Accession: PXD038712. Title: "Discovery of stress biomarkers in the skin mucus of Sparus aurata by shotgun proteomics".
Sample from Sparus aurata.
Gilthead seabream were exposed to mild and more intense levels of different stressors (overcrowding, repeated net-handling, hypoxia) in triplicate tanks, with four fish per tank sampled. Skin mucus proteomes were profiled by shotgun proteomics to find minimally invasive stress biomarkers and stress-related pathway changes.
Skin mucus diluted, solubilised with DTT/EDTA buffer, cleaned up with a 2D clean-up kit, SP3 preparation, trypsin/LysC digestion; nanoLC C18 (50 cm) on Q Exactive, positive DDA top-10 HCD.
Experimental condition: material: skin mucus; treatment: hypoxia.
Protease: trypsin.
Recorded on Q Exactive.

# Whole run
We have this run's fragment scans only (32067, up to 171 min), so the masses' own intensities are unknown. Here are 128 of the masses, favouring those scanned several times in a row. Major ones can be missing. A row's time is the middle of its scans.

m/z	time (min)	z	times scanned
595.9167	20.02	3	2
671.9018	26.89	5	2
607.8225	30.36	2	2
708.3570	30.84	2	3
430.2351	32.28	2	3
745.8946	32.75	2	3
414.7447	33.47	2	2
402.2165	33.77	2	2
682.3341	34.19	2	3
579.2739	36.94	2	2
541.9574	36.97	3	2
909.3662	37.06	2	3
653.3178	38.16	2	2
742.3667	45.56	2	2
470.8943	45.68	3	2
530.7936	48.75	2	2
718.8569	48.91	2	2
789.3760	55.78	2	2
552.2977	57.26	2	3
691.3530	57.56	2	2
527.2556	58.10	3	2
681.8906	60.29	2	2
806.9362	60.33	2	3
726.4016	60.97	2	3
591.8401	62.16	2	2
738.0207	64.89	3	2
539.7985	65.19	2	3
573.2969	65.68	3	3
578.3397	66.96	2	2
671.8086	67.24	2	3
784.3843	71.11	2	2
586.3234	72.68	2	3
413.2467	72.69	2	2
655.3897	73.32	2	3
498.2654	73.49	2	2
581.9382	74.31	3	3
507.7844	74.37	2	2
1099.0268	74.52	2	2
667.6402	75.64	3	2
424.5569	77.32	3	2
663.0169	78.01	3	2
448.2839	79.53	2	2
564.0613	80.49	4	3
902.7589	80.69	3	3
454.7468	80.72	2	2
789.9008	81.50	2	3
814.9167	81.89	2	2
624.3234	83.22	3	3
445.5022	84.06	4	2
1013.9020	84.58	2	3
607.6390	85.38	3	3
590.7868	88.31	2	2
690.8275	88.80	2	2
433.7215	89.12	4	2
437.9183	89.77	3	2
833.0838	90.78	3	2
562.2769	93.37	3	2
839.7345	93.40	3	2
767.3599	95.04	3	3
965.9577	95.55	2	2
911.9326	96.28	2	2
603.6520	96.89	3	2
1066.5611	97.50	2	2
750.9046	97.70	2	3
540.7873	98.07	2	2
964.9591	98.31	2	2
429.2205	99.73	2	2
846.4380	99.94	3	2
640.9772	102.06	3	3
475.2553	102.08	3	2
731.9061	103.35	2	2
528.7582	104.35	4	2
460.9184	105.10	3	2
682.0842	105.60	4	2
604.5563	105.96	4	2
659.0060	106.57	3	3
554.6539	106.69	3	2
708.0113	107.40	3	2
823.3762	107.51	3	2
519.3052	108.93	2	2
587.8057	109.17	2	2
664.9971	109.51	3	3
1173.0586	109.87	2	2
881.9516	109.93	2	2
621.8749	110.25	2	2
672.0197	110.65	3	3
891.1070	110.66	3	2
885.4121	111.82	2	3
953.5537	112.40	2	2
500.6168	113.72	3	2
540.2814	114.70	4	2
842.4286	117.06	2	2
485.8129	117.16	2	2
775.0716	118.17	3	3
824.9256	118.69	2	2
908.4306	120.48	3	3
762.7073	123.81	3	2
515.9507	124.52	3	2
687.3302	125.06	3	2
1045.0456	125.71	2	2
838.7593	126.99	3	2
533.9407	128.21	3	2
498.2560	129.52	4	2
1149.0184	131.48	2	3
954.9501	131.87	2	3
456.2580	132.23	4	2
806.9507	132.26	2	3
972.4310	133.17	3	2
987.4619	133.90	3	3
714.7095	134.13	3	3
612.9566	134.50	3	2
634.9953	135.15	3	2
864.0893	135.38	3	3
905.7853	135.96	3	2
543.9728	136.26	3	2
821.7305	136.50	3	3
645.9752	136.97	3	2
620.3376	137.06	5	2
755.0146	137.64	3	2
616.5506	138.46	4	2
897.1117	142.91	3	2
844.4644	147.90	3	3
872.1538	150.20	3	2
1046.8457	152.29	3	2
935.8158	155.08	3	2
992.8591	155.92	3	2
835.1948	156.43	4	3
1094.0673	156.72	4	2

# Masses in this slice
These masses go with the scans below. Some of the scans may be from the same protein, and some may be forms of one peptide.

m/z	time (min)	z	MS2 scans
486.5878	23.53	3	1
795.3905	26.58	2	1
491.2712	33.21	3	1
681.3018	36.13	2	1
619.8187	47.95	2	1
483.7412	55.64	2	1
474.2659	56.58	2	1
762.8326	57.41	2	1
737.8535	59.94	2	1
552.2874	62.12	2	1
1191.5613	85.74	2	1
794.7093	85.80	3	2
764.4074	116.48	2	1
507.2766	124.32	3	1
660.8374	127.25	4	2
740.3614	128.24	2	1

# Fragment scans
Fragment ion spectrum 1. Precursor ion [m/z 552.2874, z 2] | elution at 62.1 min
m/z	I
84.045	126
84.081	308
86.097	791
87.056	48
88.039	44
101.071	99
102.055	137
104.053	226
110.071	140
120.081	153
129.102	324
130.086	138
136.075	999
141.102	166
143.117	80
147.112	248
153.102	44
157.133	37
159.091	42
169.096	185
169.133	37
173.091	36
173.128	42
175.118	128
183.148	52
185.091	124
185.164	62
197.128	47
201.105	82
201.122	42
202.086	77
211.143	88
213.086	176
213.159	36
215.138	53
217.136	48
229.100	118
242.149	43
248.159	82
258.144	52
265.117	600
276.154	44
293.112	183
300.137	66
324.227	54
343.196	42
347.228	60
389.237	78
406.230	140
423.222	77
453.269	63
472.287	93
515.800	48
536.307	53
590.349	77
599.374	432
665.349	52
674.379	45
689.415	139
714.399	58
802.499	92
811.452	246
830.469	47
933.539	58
Best match: YEPDPLLEK
Estimated probability: 0.90
Explained peaks: 147.112 is y1; 276.154 is y2; 389.237 is y3; 599.374 is y5; 714.399 is y6; 811.452 is y7; 406.230 is y7^2; 293.112 is b2; 129.102 is y1-18; 130.086 is y1-17; 258.144 is y2-18; 265.117 is a2; 183.148 is int PL-28; 185.091 is int PD-28; 211.143 is int PL; 213.086 is int PD; 324.227 is int PLL; 423.222 is int PDPL; 453.269 is int PLLE; 536.307 is int PDPLL; 665.349 is int PDPLLE; 84.045 is immonium E-18; 84.081 is immonium K-17; 86.097 is immonium L/I; 88.039 is immonium D; 102.055 is immonium E; 136.075 is immonium Y

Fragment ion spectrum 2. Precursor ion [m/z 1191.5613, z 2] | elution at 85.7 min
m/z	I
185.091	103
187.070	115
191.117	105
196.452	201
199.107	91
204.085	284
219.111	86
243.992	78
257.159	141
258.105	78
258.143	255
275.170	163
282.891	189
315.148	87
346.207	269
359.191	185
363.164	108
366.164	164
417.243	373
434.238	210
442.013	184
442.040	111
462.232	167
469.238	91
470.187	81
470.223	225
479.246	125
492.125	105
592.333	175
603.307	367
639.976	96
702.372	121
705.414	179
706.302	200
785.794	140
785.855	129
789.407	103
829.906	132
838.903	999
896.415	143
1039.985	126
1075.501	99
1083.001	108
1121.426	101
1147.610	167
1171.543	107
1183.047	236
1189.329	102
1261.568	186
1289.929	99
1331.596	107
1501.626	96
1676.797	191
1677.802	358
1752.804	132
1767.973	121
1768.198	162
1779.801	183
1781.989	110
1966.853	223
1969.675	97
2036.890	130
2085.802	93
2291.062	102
Best match: AFSGVEDPMTREC[+57.0215]LSVGEAAQK
Estimated probability: 0.99
Explained peaks: 275.170 is y2; 346.207 is y3; 417.243 is y4; 603.307 is y6; 702.372 is y7; 789.407 is y8; 1676.797 is y15; 838.903 is y15^2; 896.415 is y16^2; 219.111 is b2; 363.164 is b4; 462.232 is b5; 706.302 is b7; 1779.801 is b16; 2036.890 is b19; 257.159 is y2-18; 258.143 is y2-17; 829.906 is y15-18^2; 191.117 is a2; 434.238 is a5; 1183.047 is p-17^2; 187.070 is int GE; 258.105 is int GEA; 1677.802 is y15 13C

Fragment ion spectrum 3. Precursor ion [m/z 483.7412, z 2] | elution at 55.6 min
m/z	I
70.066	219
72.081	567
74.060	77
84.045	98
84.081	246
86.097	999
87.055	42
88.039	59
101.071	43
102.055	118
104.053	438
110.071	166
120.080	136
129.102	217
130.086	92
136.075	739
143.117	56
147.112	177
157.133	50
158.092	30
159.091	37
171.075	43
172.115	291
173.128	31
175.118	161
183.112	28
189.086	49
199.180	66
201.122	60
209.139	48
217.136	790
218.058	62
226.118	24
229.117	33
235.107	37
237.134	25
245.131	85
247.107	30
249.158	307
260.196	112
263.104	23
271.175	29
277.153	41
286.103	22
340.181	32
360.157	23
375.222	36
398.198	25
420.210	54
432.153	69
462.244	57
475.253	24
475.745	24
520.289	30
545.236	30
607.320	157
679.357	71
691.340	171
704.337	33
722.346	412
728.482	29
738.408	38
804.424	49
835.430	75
Best match: MIDSTMLR
Estimated probability: 0.99
Explained peaks: 175.118 is y1; 520.289 is y4; 607.320 is y5; 722.346 is y6; 835.430 is y7; 245.131 is b2; 360.157 is b3; 158.092 is y1-17; 271.175 is y2-17; 704.337 is y6-18; 217.136 is a2; 74.060 is immonium T; 86.097 is immonium L/I; 88.039 is immonium D; 104.053 is immonium M

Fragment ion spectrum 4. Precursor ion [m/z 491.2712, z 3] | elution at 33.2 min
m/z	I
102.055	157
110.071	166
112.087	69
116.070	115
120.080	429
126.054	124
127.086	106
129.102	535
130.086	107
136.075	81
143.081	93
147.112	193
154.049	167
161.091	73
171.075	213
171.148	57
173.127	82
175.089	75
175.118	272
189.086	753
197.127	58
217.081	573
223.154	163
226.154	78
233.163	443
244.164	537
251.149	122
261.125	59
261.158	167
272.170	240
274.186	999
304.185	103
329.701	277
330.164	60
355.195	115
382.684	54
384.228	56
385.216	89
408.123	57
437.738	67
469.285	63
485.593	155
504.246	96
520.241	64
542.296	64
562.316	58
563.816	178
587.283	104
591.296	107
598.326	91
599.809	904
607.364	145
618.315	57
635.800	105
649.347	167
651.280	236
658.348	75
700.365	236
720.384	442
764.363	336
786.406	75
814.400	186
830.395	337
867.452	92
Best match: RIQAESELRDVR
Estimated probability: 0.99
Explained peaks: 175.118 is y1; 274.186 is y2; 329.701 is y5^2; 437.738 is y7^2; 658.348 is y11^2; 469.285 is b4; 598.326 is b5; 814.400 is b7; 542.296 is b9^2; 599.809 is b10^2; 649.347 is b11^2; 385.216 is y6-18^2; 127.086 is b2-17^2; 591.296 is b10-17^2; 786.406 is a7; 485.593 is p-17^3; 330.164 is int SEL; 102.055 is immonium E; 112.087 is immonium R-17

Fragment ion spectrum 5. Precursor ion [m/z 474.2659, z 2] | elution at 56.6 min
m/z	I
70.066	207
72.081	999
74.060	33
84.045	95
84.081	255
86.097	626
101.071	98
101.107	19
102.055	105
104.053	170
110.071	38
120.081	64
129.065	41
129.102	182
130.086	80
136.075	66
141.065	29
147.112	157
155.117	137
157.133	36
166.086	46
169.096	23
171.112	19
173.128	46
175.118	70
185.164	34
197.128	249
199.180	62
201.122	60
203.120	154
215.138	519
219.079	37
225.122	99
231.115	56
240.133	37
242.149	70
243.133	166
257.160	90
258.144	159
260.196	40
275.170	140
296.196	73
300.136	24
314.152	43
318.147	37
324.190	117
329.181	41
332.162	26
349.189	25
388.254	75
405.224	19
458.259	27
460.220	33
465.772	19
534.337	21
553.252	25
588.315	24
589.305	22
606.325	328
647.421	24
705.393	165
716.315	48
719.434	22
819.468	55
Best match: ELVMSLQK
Estimated probability: 0.99
Explained peaks: 147.112 is y1; 275.170 is y2; 388.254 is y3; 606.325 is y5; 705.393 is y6; 243.133 is b2; 129.102 is y1-18; 130.086 is y1-17; 257.160 is y2-18; 258.144 is y2-17; 458.259 is y4-17; 588.315 is y5-18; 589.305 is y5-17; 225.122 is b2-18; 324.190 is b3-18; 102.055 is a1; 215.138 is a2; 173.128 is int SL-28; 201.122 is int SL; 203.120 is int VM-28; 219.079 is int MS; 231.115 is int VM; 242.149 is int LQ; 300.136 is int VMS-18; 314.152 is int MSL-18; 318.147 is int VMS; 329.181 is int SLQ; 332.162 is int MSL; 460.220 is int MSLQ; 72.081 is immonium V; 84.045 is immonium E-18; 84.081 is immonium K-17; 86.097 is immonium L/I; 101.071 is immonium Q; 101.107 is immonium K; 104.053 is immonium M

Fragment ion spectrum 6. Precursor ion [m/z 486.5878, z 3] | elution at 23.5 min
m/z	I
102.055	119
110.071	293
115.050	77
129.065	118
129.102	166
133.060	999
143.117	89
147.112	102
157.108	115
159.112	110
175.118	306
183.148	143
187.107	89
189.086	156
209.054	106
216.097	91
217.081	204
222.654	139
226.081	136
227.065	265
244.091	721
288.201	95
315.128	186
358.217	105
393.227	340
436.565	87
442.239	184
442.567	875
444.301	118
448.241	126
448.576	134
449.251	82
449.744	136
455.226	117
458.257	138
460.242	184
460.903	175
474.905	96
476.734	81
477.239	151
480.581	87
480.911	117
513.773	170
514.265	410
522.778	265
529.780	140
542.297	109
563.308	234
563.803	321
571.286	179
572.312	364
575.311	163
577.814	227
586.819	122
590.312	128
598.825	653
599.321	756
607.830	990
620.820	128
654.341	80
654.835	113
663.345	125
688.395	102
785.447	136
Best match: DQAVEAERDRLR
Estimated probability: 0.99
Explained peaks: 175.118 is y1; 288.201 is y2; 444.301 is y3; 222.654 is y3^2; 358.217 is y5^2; 458.257 is y7^2; 522.778 is y8^2; 572.312 is y9^2; 607.830 is y10^2; 448.241 is y11^3; 244.091 is b2; 315.128 is b3; 157.108 is y1-18; 542.297 is y4-17; 449.251 is y7-18^2; 449.744 is y7-17^2; 513.773 is y8-18^2; 514.265 is y8-17^2; 563.308 is y9-18^2; 563.803 is y9-17^2; 598.825 is y10-18^2; 599.321 is y10-17^2; 663.345 is y11-17^2; 226.081 is b2-18; 227.065 is b2-17; 216.097 is a2; 480.581 is p-18^3; 480.911 is p-17^3; 102.055 is immonium E; 448.576 is y11^3 13C

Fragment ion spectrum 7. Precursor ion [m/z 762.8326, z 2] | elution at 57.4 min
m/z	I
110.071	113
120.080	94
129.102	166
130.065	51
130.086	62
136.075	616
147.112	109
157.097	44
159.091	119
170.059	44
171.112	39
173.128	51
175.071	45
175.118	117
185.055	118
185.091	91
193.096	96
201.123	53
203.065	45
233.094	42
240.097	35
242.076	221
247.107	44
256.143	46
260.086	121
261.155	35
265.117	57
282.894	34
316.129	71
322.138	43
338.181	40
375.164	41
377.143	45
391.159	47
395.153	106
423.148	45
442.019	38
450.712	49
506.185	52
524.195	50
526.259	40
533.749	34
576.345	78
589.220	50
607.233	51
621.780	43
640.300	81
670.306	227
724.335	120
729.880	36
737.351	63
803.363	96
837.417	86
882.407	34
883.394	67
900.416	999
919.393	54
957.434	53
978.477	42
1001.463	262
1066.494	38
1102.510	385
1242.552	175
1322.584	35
Best match: DSGYTTPYNSTRY
Estimated probability: 0.99
Explained peaks: 338.181 is y2; 526.259 is y4; 640.300 is y5; 803.363 is y6; 900.416 is y7; 450.712 is y7^2; 1001.463 is y8; 1102.510 is y9; 1322.584 is y11; 203.065 is b2; 260.086 is b3; 423.148 is b4; 524.195 is b5; 882.407 is y7-18; 883.394 is y7-17; 185.055 is b2-18; 242.076 is b3-18; 506.185 is b5-18; 607.233 is b6-18; 175.071 is a2; 395.153 is a4; 247.107 is int YT-18; 265.117 is int YT; 322.138 is int GYT; 375.164 is int PYN; 136.075 is immonium Y

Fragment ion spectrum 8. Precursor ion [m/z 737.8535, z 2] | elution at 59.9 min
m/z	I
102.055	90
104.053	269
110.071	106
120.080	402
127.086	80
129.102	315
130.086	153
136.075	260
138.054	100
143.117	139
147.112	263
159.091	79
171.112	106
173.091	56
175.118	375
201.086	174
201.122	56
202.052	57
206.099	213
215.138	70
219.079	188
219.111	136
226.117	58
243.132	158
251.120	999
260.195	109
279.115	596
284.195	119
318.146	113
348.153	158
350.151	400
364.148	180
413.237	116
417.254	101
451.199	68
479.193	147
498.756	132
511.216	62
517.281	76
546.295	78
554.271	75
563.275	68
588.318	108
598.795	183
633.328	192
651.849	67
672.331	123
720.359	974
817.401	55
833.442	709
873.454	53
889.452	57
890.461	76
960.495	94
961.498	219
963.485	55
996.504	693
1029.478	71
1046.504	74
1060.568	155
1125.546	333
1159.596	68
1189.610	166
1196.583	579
Best match: MFAEYLSSENKR
Estimated probability: 0.99
Explained peaks: 175.118 is y1; 417.254 is y3; 546.295 is y4; 633.328 is y5; 720.359 is y6; 833.442 is y7; 996.504 is y8; 498.756 is y8^2; 1125.546 is y9; 563.275 is y9^2; 1196.583 is y10; 598.795 is y10^2; 672.331 is y11^2; 279.115 is b2; 350.151 is b3; 479.193 is b4; 554.271 is y9-18^2; 251.120 is a2; 451.199 is a4; 173.091 is int AE-28; 201.086 is int AE; 201.122 is int LS; 219.111 is int FA; 348.153 is int FAE; 364.148 is int AEY; 511.216 is int FAEY; 102.055 is immonium E; 104.053 is immonium M; 120.080 is immonium F; 136.075 is immonium Y
Likely also present: GLIEVANKEEELK [z=2] - 147.112 is y1; 171.112 is b2; 260.195 is y2; 284.195 is b3; 413.237 is b4; 889.452 is y7; 960.495 is y8

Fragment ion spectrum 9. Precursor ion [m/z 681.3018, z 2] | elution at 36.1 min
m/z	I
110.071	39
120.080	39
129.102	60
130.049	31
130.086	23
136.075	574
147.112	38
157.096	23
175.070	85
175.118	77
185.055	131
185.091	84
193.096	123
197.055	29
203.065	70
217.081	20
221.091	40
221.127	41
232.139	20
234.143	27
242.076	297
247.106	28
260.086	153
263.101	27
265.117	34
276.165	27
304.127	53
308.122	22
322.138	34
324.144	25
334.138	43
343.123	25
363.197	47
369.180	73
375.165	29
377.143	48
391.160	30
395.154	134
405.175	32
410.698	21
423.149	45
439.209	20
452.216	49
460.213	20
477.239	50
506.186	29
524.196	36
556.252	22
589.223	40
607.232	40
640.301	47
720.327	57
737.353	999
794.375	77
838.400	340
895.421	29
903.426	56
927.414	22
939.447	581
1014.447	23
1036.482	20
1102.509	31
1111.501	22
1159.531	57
Compared with scan 7, the neutral mass is about 163.06 Da lighter. Shared peaks include scan 7's b2, b3, b4 and b5. Shifted by that mass: that scan's y2 to 175.118 (y1 here), y4 to 363.197 (y3 here), y5 to 477.239 (y4 here), y6 to 640.301 (y5 here), y7 to 737.353 (y6 here).
Best match: DSGYTTPYNSTR
Estimated probability: 0.99
Explained peaks: 175.118 is y1; 276.165 is y2; 363.197 is y3; 477.239 is y4; 640.301 is y5; 737.353 is y6; 369.180 is y6^2; 838.400 is y7; 939.447 is y8; 1102.509 is y9; 1159.531 is y10; 203.065 is b2; 260.086 is b3; 423.149 is b4; 524.196 is b5; 460.213 is y4-17; 720.327 is y6-17; 410.698 is y7-18^2; 185.055 is b2-18; 242.076 is b3-18; 506.186 is b5-18; 607.232 is b6-18; 175.070 is a2; 395.154 is a4; 193.096 is int GY-28; 221.091 is int GY; 247.106 is int YT-18; 265.117 is int YT; 304.127 is int GYT-18; 308.122 is int SGY; 322.138 is int GYT; 375.165 is int PYN; 136.075 is immonium Y

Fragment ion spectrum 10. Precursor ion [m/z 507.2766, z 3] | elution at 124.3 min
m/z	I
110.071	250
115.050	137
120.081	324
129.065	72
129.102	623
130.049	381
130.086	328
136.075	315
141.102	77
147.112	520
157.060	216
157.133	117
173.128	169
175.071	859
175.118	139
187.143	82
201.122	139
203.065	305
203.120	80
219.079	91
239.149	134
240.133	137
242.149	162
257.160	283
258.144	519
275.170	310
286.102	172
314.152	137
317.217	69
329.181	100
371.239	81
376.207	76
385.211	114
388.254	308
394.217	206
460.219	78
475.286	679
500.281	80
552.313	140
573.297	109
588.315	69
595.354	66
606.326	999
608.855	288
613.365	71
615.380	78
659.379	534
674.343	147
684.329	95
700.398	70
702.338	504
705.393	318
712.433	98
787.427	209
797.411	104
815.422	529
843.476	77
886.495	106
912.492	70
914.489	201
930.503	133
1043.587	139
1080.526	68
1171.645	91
Against scan 5, this peptide measures about 572.29 Da heavier. Shared peaks include that scan's y1, y2, y3, y5 and y6. Moved by the same mass: that scan's b2 to 815.422 (b7 here).
Best match: DSTIRELVMSLQK
Estimated probability: 0.99
Explained peaks: 147.112 is y1; 275.170 is y2; 388.254 is y3; 475.286 is y4; 606.326 is y5; 705.393 is y6; 552.313 is y9^2; 608.855 is y10^2; 659.379 is y11^2; 203.065 is b2; 573.297 is b5; 702.338 is b6; 815.422 is b7; 914.489 is b8; 129.102 is y1-18; 130.086 is y1-17; 257.160 is y2-18; 258.144 is y2-17; 588.315 is y5-18; 286.102 is b3-18; 684.329 is b6-18; 797.411 is b7-18; 175.071 is a2; 674.343 is a6; 787.427 is a7; 886.495 is a8; 173.128 is int SL-28; 201.122 is int SL; 219.079 is int MS; 242.149 is int LQ; 329.181 is int SLQ; 371.239 is int TIR; 460.219 is int MSLQ; 500.281 is int TIRE

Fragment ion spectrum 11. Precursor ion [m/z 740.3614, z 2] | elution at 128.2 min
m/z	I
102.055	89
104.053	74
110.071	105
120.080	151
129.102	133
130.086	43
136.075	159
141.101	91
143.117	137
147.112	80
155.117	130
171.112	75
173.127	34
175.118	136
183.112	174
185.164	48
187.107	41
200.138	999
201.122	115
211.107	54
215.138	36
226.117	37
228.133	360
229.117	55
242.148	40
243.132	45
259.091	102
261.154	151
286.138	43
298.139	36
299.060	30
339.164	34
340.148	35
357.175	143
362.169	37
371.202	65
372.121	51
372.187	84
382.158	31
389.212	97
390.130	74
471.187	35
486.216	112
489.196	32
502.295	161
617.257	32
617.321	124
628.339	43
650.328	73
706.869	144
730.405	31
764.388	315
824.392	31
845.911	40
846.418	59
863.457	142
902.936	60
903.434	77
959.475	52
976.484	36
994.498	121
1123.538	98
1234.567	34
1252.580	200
Best match: NIEEMVFDLQNK
Estimated probability: 0.99
Explained peaks: 147.112 is y1; 261.154 is y2; 389.212 is y3; 502.295 is y4; 617.321 is y5; 764.388 is y6; 863.457 is y7; 994.498 is y8; 1123.538 is y9; 1252.580 is y10; 228.133 is b2; 357.175 is b3; 486.216 is b4; 617.257 is b5; 129.102 is y1-18; 130.086 is y1-17; 371.202 is y3-18; 372.187 is y3-17; 976.484 is y8-18; 1234.567 is y10-18; 211.107 is b2-17; 339.164 is b3-18; 340.148 is b3-17; 200.138 is a2; 201.122 is int DL-28; 215.138 is int IE-28; 229.117 is int DL; 242.148 is int LQ; 243.132 is int IE; 259.091 is int EE; 362.169 is int VFD; 372.121 is int EEM-18; 390.130 is int EEM; 489.196 is int EEMV; 102.055 is immonium E; 104.053 is immonium M; 120.080 is immonium F

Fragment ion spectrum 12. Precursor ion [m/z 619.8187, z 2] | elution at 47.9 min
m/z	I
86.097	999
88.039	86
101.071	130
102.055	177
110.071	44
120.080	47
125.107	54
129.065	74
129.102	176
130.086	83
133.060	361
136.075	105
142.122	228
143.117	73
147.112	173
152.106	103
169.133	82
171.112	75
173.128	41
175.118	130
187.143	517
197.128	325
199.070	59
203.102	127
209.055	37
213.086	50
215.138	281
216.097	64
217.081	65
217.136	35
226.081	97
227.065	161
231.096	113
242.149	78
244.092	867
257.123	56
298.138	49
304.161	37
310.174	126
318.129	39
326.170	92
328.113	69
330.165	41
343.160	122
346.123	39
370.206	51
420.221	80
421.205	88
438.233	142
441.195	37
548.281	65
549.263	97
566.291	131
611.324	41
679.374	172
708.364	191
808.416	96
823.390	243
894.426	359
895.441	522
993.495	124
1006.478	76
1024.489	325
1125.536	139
Best match: LTESELQQYK
Estimated probability: 0.99
Explained peaks: 147.112 is y1; 310.174 is y2; 438.233 is y3; 566.291 is y4; 679.374 is y5; 808.416 is y6; 895.441 is y7; 1024.489 is y8; 1125.536 is y9; 215.138 is b2; 129.102 is y1-18; 130.086 is y1-17; 420.221 is y3-18; 421.205 is y3-17; 548.281 is y4-18; 549.263 is y4-17; 1006.478 is y8-18; 197.128 is b2-18; 326.170 is b3-18; 187.143 is a2; 199.070 is int ES-18; 203.102 is int TE-28; 213.086 is int TE-18; 217.081 is int ES; 231.096 is int TE; 242.149 is int LQ; 257.123 is int QQ; 318.129 is int TES; 328.113 is int ESE-18; 330.165 is int SEL; 346.123 is int ESE; 370.206 is int LQQ; 86.097 is immonium L/I; 101.071 is immonium Q; 102.055 is immonium E; 136.075 is immonium Y

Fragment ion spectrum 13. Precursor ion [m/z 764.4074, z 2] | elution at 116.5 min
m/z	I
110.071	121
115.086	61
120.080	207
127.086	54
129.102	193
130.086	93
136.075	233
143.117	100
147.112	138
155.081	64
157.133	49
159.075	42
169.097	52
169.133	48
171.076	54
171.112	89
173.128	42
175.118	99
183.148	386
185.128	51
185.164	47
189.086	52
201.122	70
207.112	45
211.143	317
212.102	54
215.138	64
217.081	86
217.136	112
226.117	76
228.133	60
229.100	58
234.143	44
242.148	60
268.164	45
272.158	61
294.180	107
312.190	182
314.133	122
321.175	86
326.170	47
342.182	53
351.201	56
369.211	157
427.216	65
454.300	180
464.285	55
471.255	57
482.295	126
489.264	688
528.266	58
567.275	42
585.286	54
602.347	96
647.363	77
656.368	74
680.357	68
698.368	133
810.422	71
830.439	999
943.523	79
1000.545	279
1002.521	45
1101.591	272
Best match: TDPLTGLPMLPASSK
Estimated probability: 0.99
Explained peaks: 147.112 is y1; 234.143 is y2; 321.175 is y3; 489.264 is y5; 602.347 is y6; 830.439 is y8; 943.523 is y9; 1000.545 is y10; 1101.591 is y11; 656.368 is y13^2; 217.081 is b2; 314.133 is b3; 427.216 is b4; 528.266 is b5; 585.286 is b6; 698.368 is b7; 129.102 is y1-18; 130.086 is y1-17; 471.255 is y5-18; 647.363 is y13-18^2; 567.275 is b6-18; 680.357 is b7-18; 189.086 is a2; 143.117 is int GL-28; 159.075 is int TG; 169.097 is int PA; 171.112 is int GL; 183.148 is int PL-28; 211.143 is int PL; 215.138 is int LT; 229.100 is int PM; 268.164 is int GLP; 272.158 is int LTG; 294.180 is int PLT-18; 312.190 is int PLT; 326.170 is int DPL; 342.182 is int LPM; 369.211 is int PLTG; 482.295 is int PLTGL

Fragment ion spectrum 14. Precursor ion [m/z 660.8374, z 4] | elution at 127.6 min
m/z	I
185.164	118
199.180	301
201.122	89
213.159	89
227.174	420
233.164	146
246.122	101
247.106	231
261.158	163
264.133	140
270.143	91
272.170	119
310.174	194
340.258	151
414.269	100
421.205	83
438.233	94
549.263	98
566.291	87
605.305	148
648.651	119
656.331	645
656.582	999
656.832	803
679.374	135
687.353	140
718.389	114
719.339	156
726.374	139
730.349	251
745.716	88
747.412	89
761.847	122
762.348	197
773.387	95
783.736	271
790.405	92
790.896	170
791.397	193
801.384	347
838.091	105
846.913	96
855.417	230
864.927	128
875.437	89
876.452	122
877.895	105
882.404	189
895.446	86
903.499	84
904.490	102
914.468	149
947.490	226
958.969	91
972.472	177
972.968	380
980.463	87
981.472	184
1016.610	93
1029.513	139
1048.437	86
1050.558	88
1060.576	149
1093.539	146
Relative to scan 12, this peptide measures about 1401.70 Da heavier. The peaks in common include scan 12's y2, y3, y4, y5 and y7.
Best match: QYAIRDALEEGRLTESELQQYK
Estimated probability: 0.99
Explained peaks: 310.174 is y2; 438.233 is y3; 566.291 is y4; 679.374 is y5; 895.446 is y7; 726.374 is y12^2; 790.896 is y13^2; 855.417 is y14^2; 783.736 is y20^3; 838.091 is y21^3; 981.472 is b17^2; 421.205 is y3-17; 549.263 is y4-17; 790.405 is y6-18; 730.349 is b6-17; 801.384 is b7-17; 914.468 is b8-17; 864.927 is b15-17^2; 972.472 is b17-18^2; 972.968 is b17-17^2; 1029.513 is b18-17^2; 1093.539 is b19-17^2; 264.133 is a2; 656.331 is p-18^4; 656.582 is p-17^4; 656.832 is p-17^4 13C; 791.397 is y13^2 13C

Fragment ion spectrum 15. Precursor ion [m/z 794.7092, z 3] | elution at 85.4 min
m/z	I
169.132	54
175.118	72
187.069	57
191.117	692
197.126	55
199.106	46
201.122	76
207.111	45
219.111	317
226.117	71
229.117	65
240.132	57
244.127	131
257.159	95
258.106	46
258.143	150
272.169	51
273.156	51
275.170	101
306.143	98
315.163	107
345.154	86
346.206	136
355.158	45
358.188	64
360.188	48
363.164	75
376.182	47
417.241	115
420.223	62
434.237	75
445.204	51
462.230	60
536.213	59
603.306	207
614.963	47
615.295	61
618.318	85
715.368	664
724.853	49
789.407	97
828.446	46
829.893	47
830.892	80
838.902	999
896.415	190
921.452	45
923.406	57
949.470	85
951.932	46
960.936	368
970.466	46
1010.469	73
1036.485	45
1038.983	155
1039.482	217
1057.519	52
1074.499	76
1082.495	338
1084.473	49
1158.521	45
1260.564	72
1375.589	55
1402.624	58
The same neutral mass as scan 2, at another charge and at about the same time. Shared peaks include scan 2's b5, y2, y3, y4, y6, y8, y15^2 and y16^2.
Best match: AFSGVEDPMTREC[+57.0215]LSVGEAAQK
Estimated probability: 0.99
Explained peaks: 275.170 is y2; 346.206 is y3; 417.241 is y4; 603.306 is y6; 789.407 is y8; 724.853 is y13^2; 838.902 is y15^2; 896.415 is y16^2; 960.936 is y17^2; 1010.469 is y18^2; 1038.983 is y19^2; 1082.495 is y20^2; 219.111 is b2; 306.143 is b3; 363.164 is b4; 462.230 is b5; 257.159 is y2-18; 258.143 is y2-17; 829.893 is y15-18^2; 951.932 is y17-18^2; 345.154 is b4-18; 191.117 is a2; 434.237 is a5; 187.069 is int GE; 201.122 is int LS; 226.117 is int SGV-18; 229.117 is int VE; 244.127 is int SGV; 258.106 is int GEA; 1039.482 is y19^2 13C

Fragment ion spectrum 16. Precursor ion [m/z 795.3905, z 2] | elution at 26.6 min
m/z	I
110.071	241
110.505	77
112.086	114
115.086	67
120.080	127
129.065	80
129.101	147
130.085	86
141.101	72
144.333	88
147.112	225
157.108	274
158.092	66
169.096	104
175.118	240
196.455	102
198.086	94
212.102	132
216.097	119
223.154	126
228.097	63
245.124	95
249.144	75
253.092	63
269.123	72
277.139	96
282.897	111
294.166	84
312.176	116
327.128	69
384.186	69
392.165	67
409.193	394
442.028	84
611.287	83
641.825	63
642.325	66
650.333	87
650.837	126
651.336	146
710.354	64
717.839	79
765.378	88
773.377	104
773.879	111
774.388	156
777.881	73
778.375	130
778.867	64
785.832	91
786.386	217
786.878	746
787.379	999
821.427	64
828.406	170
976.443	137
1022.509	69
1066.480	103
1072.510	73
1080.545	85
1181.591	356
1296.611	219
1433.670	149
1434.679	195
Best match: RHDTSLSFQQQSR
Estimated probability: 0.99
Explained peaks: 175.118 is y1; 1080.545 is y9; 1181.591 is y10; 1296.611 is y11; 1433.670 is y12; 294.166 is b2; 409.193 is b3; 710.354 is b6; 1072.510 is b9; 157.108 is y1-18; 158.092 is y1-17; 245.124 is y2-17; 277.139 is b2-17; 392.165 is b3-17; 786.386 is p-18^2; 786.878 is p-17^2; 110.071 is immonium H; 112.086 is immonium R-17; 120.080 is immonium F; 787.379 is p-17^2 13C; 1434.679 is y12 13C

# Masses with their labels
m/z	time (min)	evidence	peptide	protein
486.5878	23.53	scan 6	DQAVEAERDRLR	evpla
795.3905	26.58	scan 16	RHDTSLSFQQQSR	evpla
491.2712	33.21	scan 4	RIQAESELRDVR	evpla
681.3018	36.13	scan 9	DSGYTTPYNSTR	evpla
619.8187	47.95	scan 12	LTESELQQYK	evpla
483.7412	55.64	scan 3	MIDSTMLR	evpla
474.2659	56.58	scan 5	ELVMSLQK	evpla
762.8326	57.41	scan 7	DSGYTTPYNSTRY	evpla
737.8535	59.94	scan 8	MFAEYLSSENKR	COPE
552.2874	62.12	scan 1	YEPDPLLEK	evpla
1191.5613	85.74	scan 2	AFSGVEDPMTREC[+57.0215]LSVGEAAQK	evpla
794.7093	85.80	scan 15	AFSGVEDPMTREC[+57.0215]LSVGEAAQK	evpla
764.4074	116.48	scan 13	TDPLTGLPMLPASSK	evpla
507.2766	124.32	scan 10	DSTIRELVMSLQK	evpla
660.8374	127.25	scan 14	QYAIRDALEEGRLTESELQQYK	evpla
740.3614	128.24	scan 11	NIEEMVFDLQNK	evpla

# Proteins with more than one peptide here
- Scans 1, 2, 3, 4, 5, 6, 7, 9, 10, 11, 12, 13, 14, 15 and 16: 14 peptides of Envoplakin a (evpla, A0A671YGU6). These scans cover residues 1293-1301, 1319-1330, 1405-1416, 1502-1513, 1579-1591, 1629-1641, 1718-1739, 1861-1882, 1922-1929 and 1961-1988 of its 1991 residues.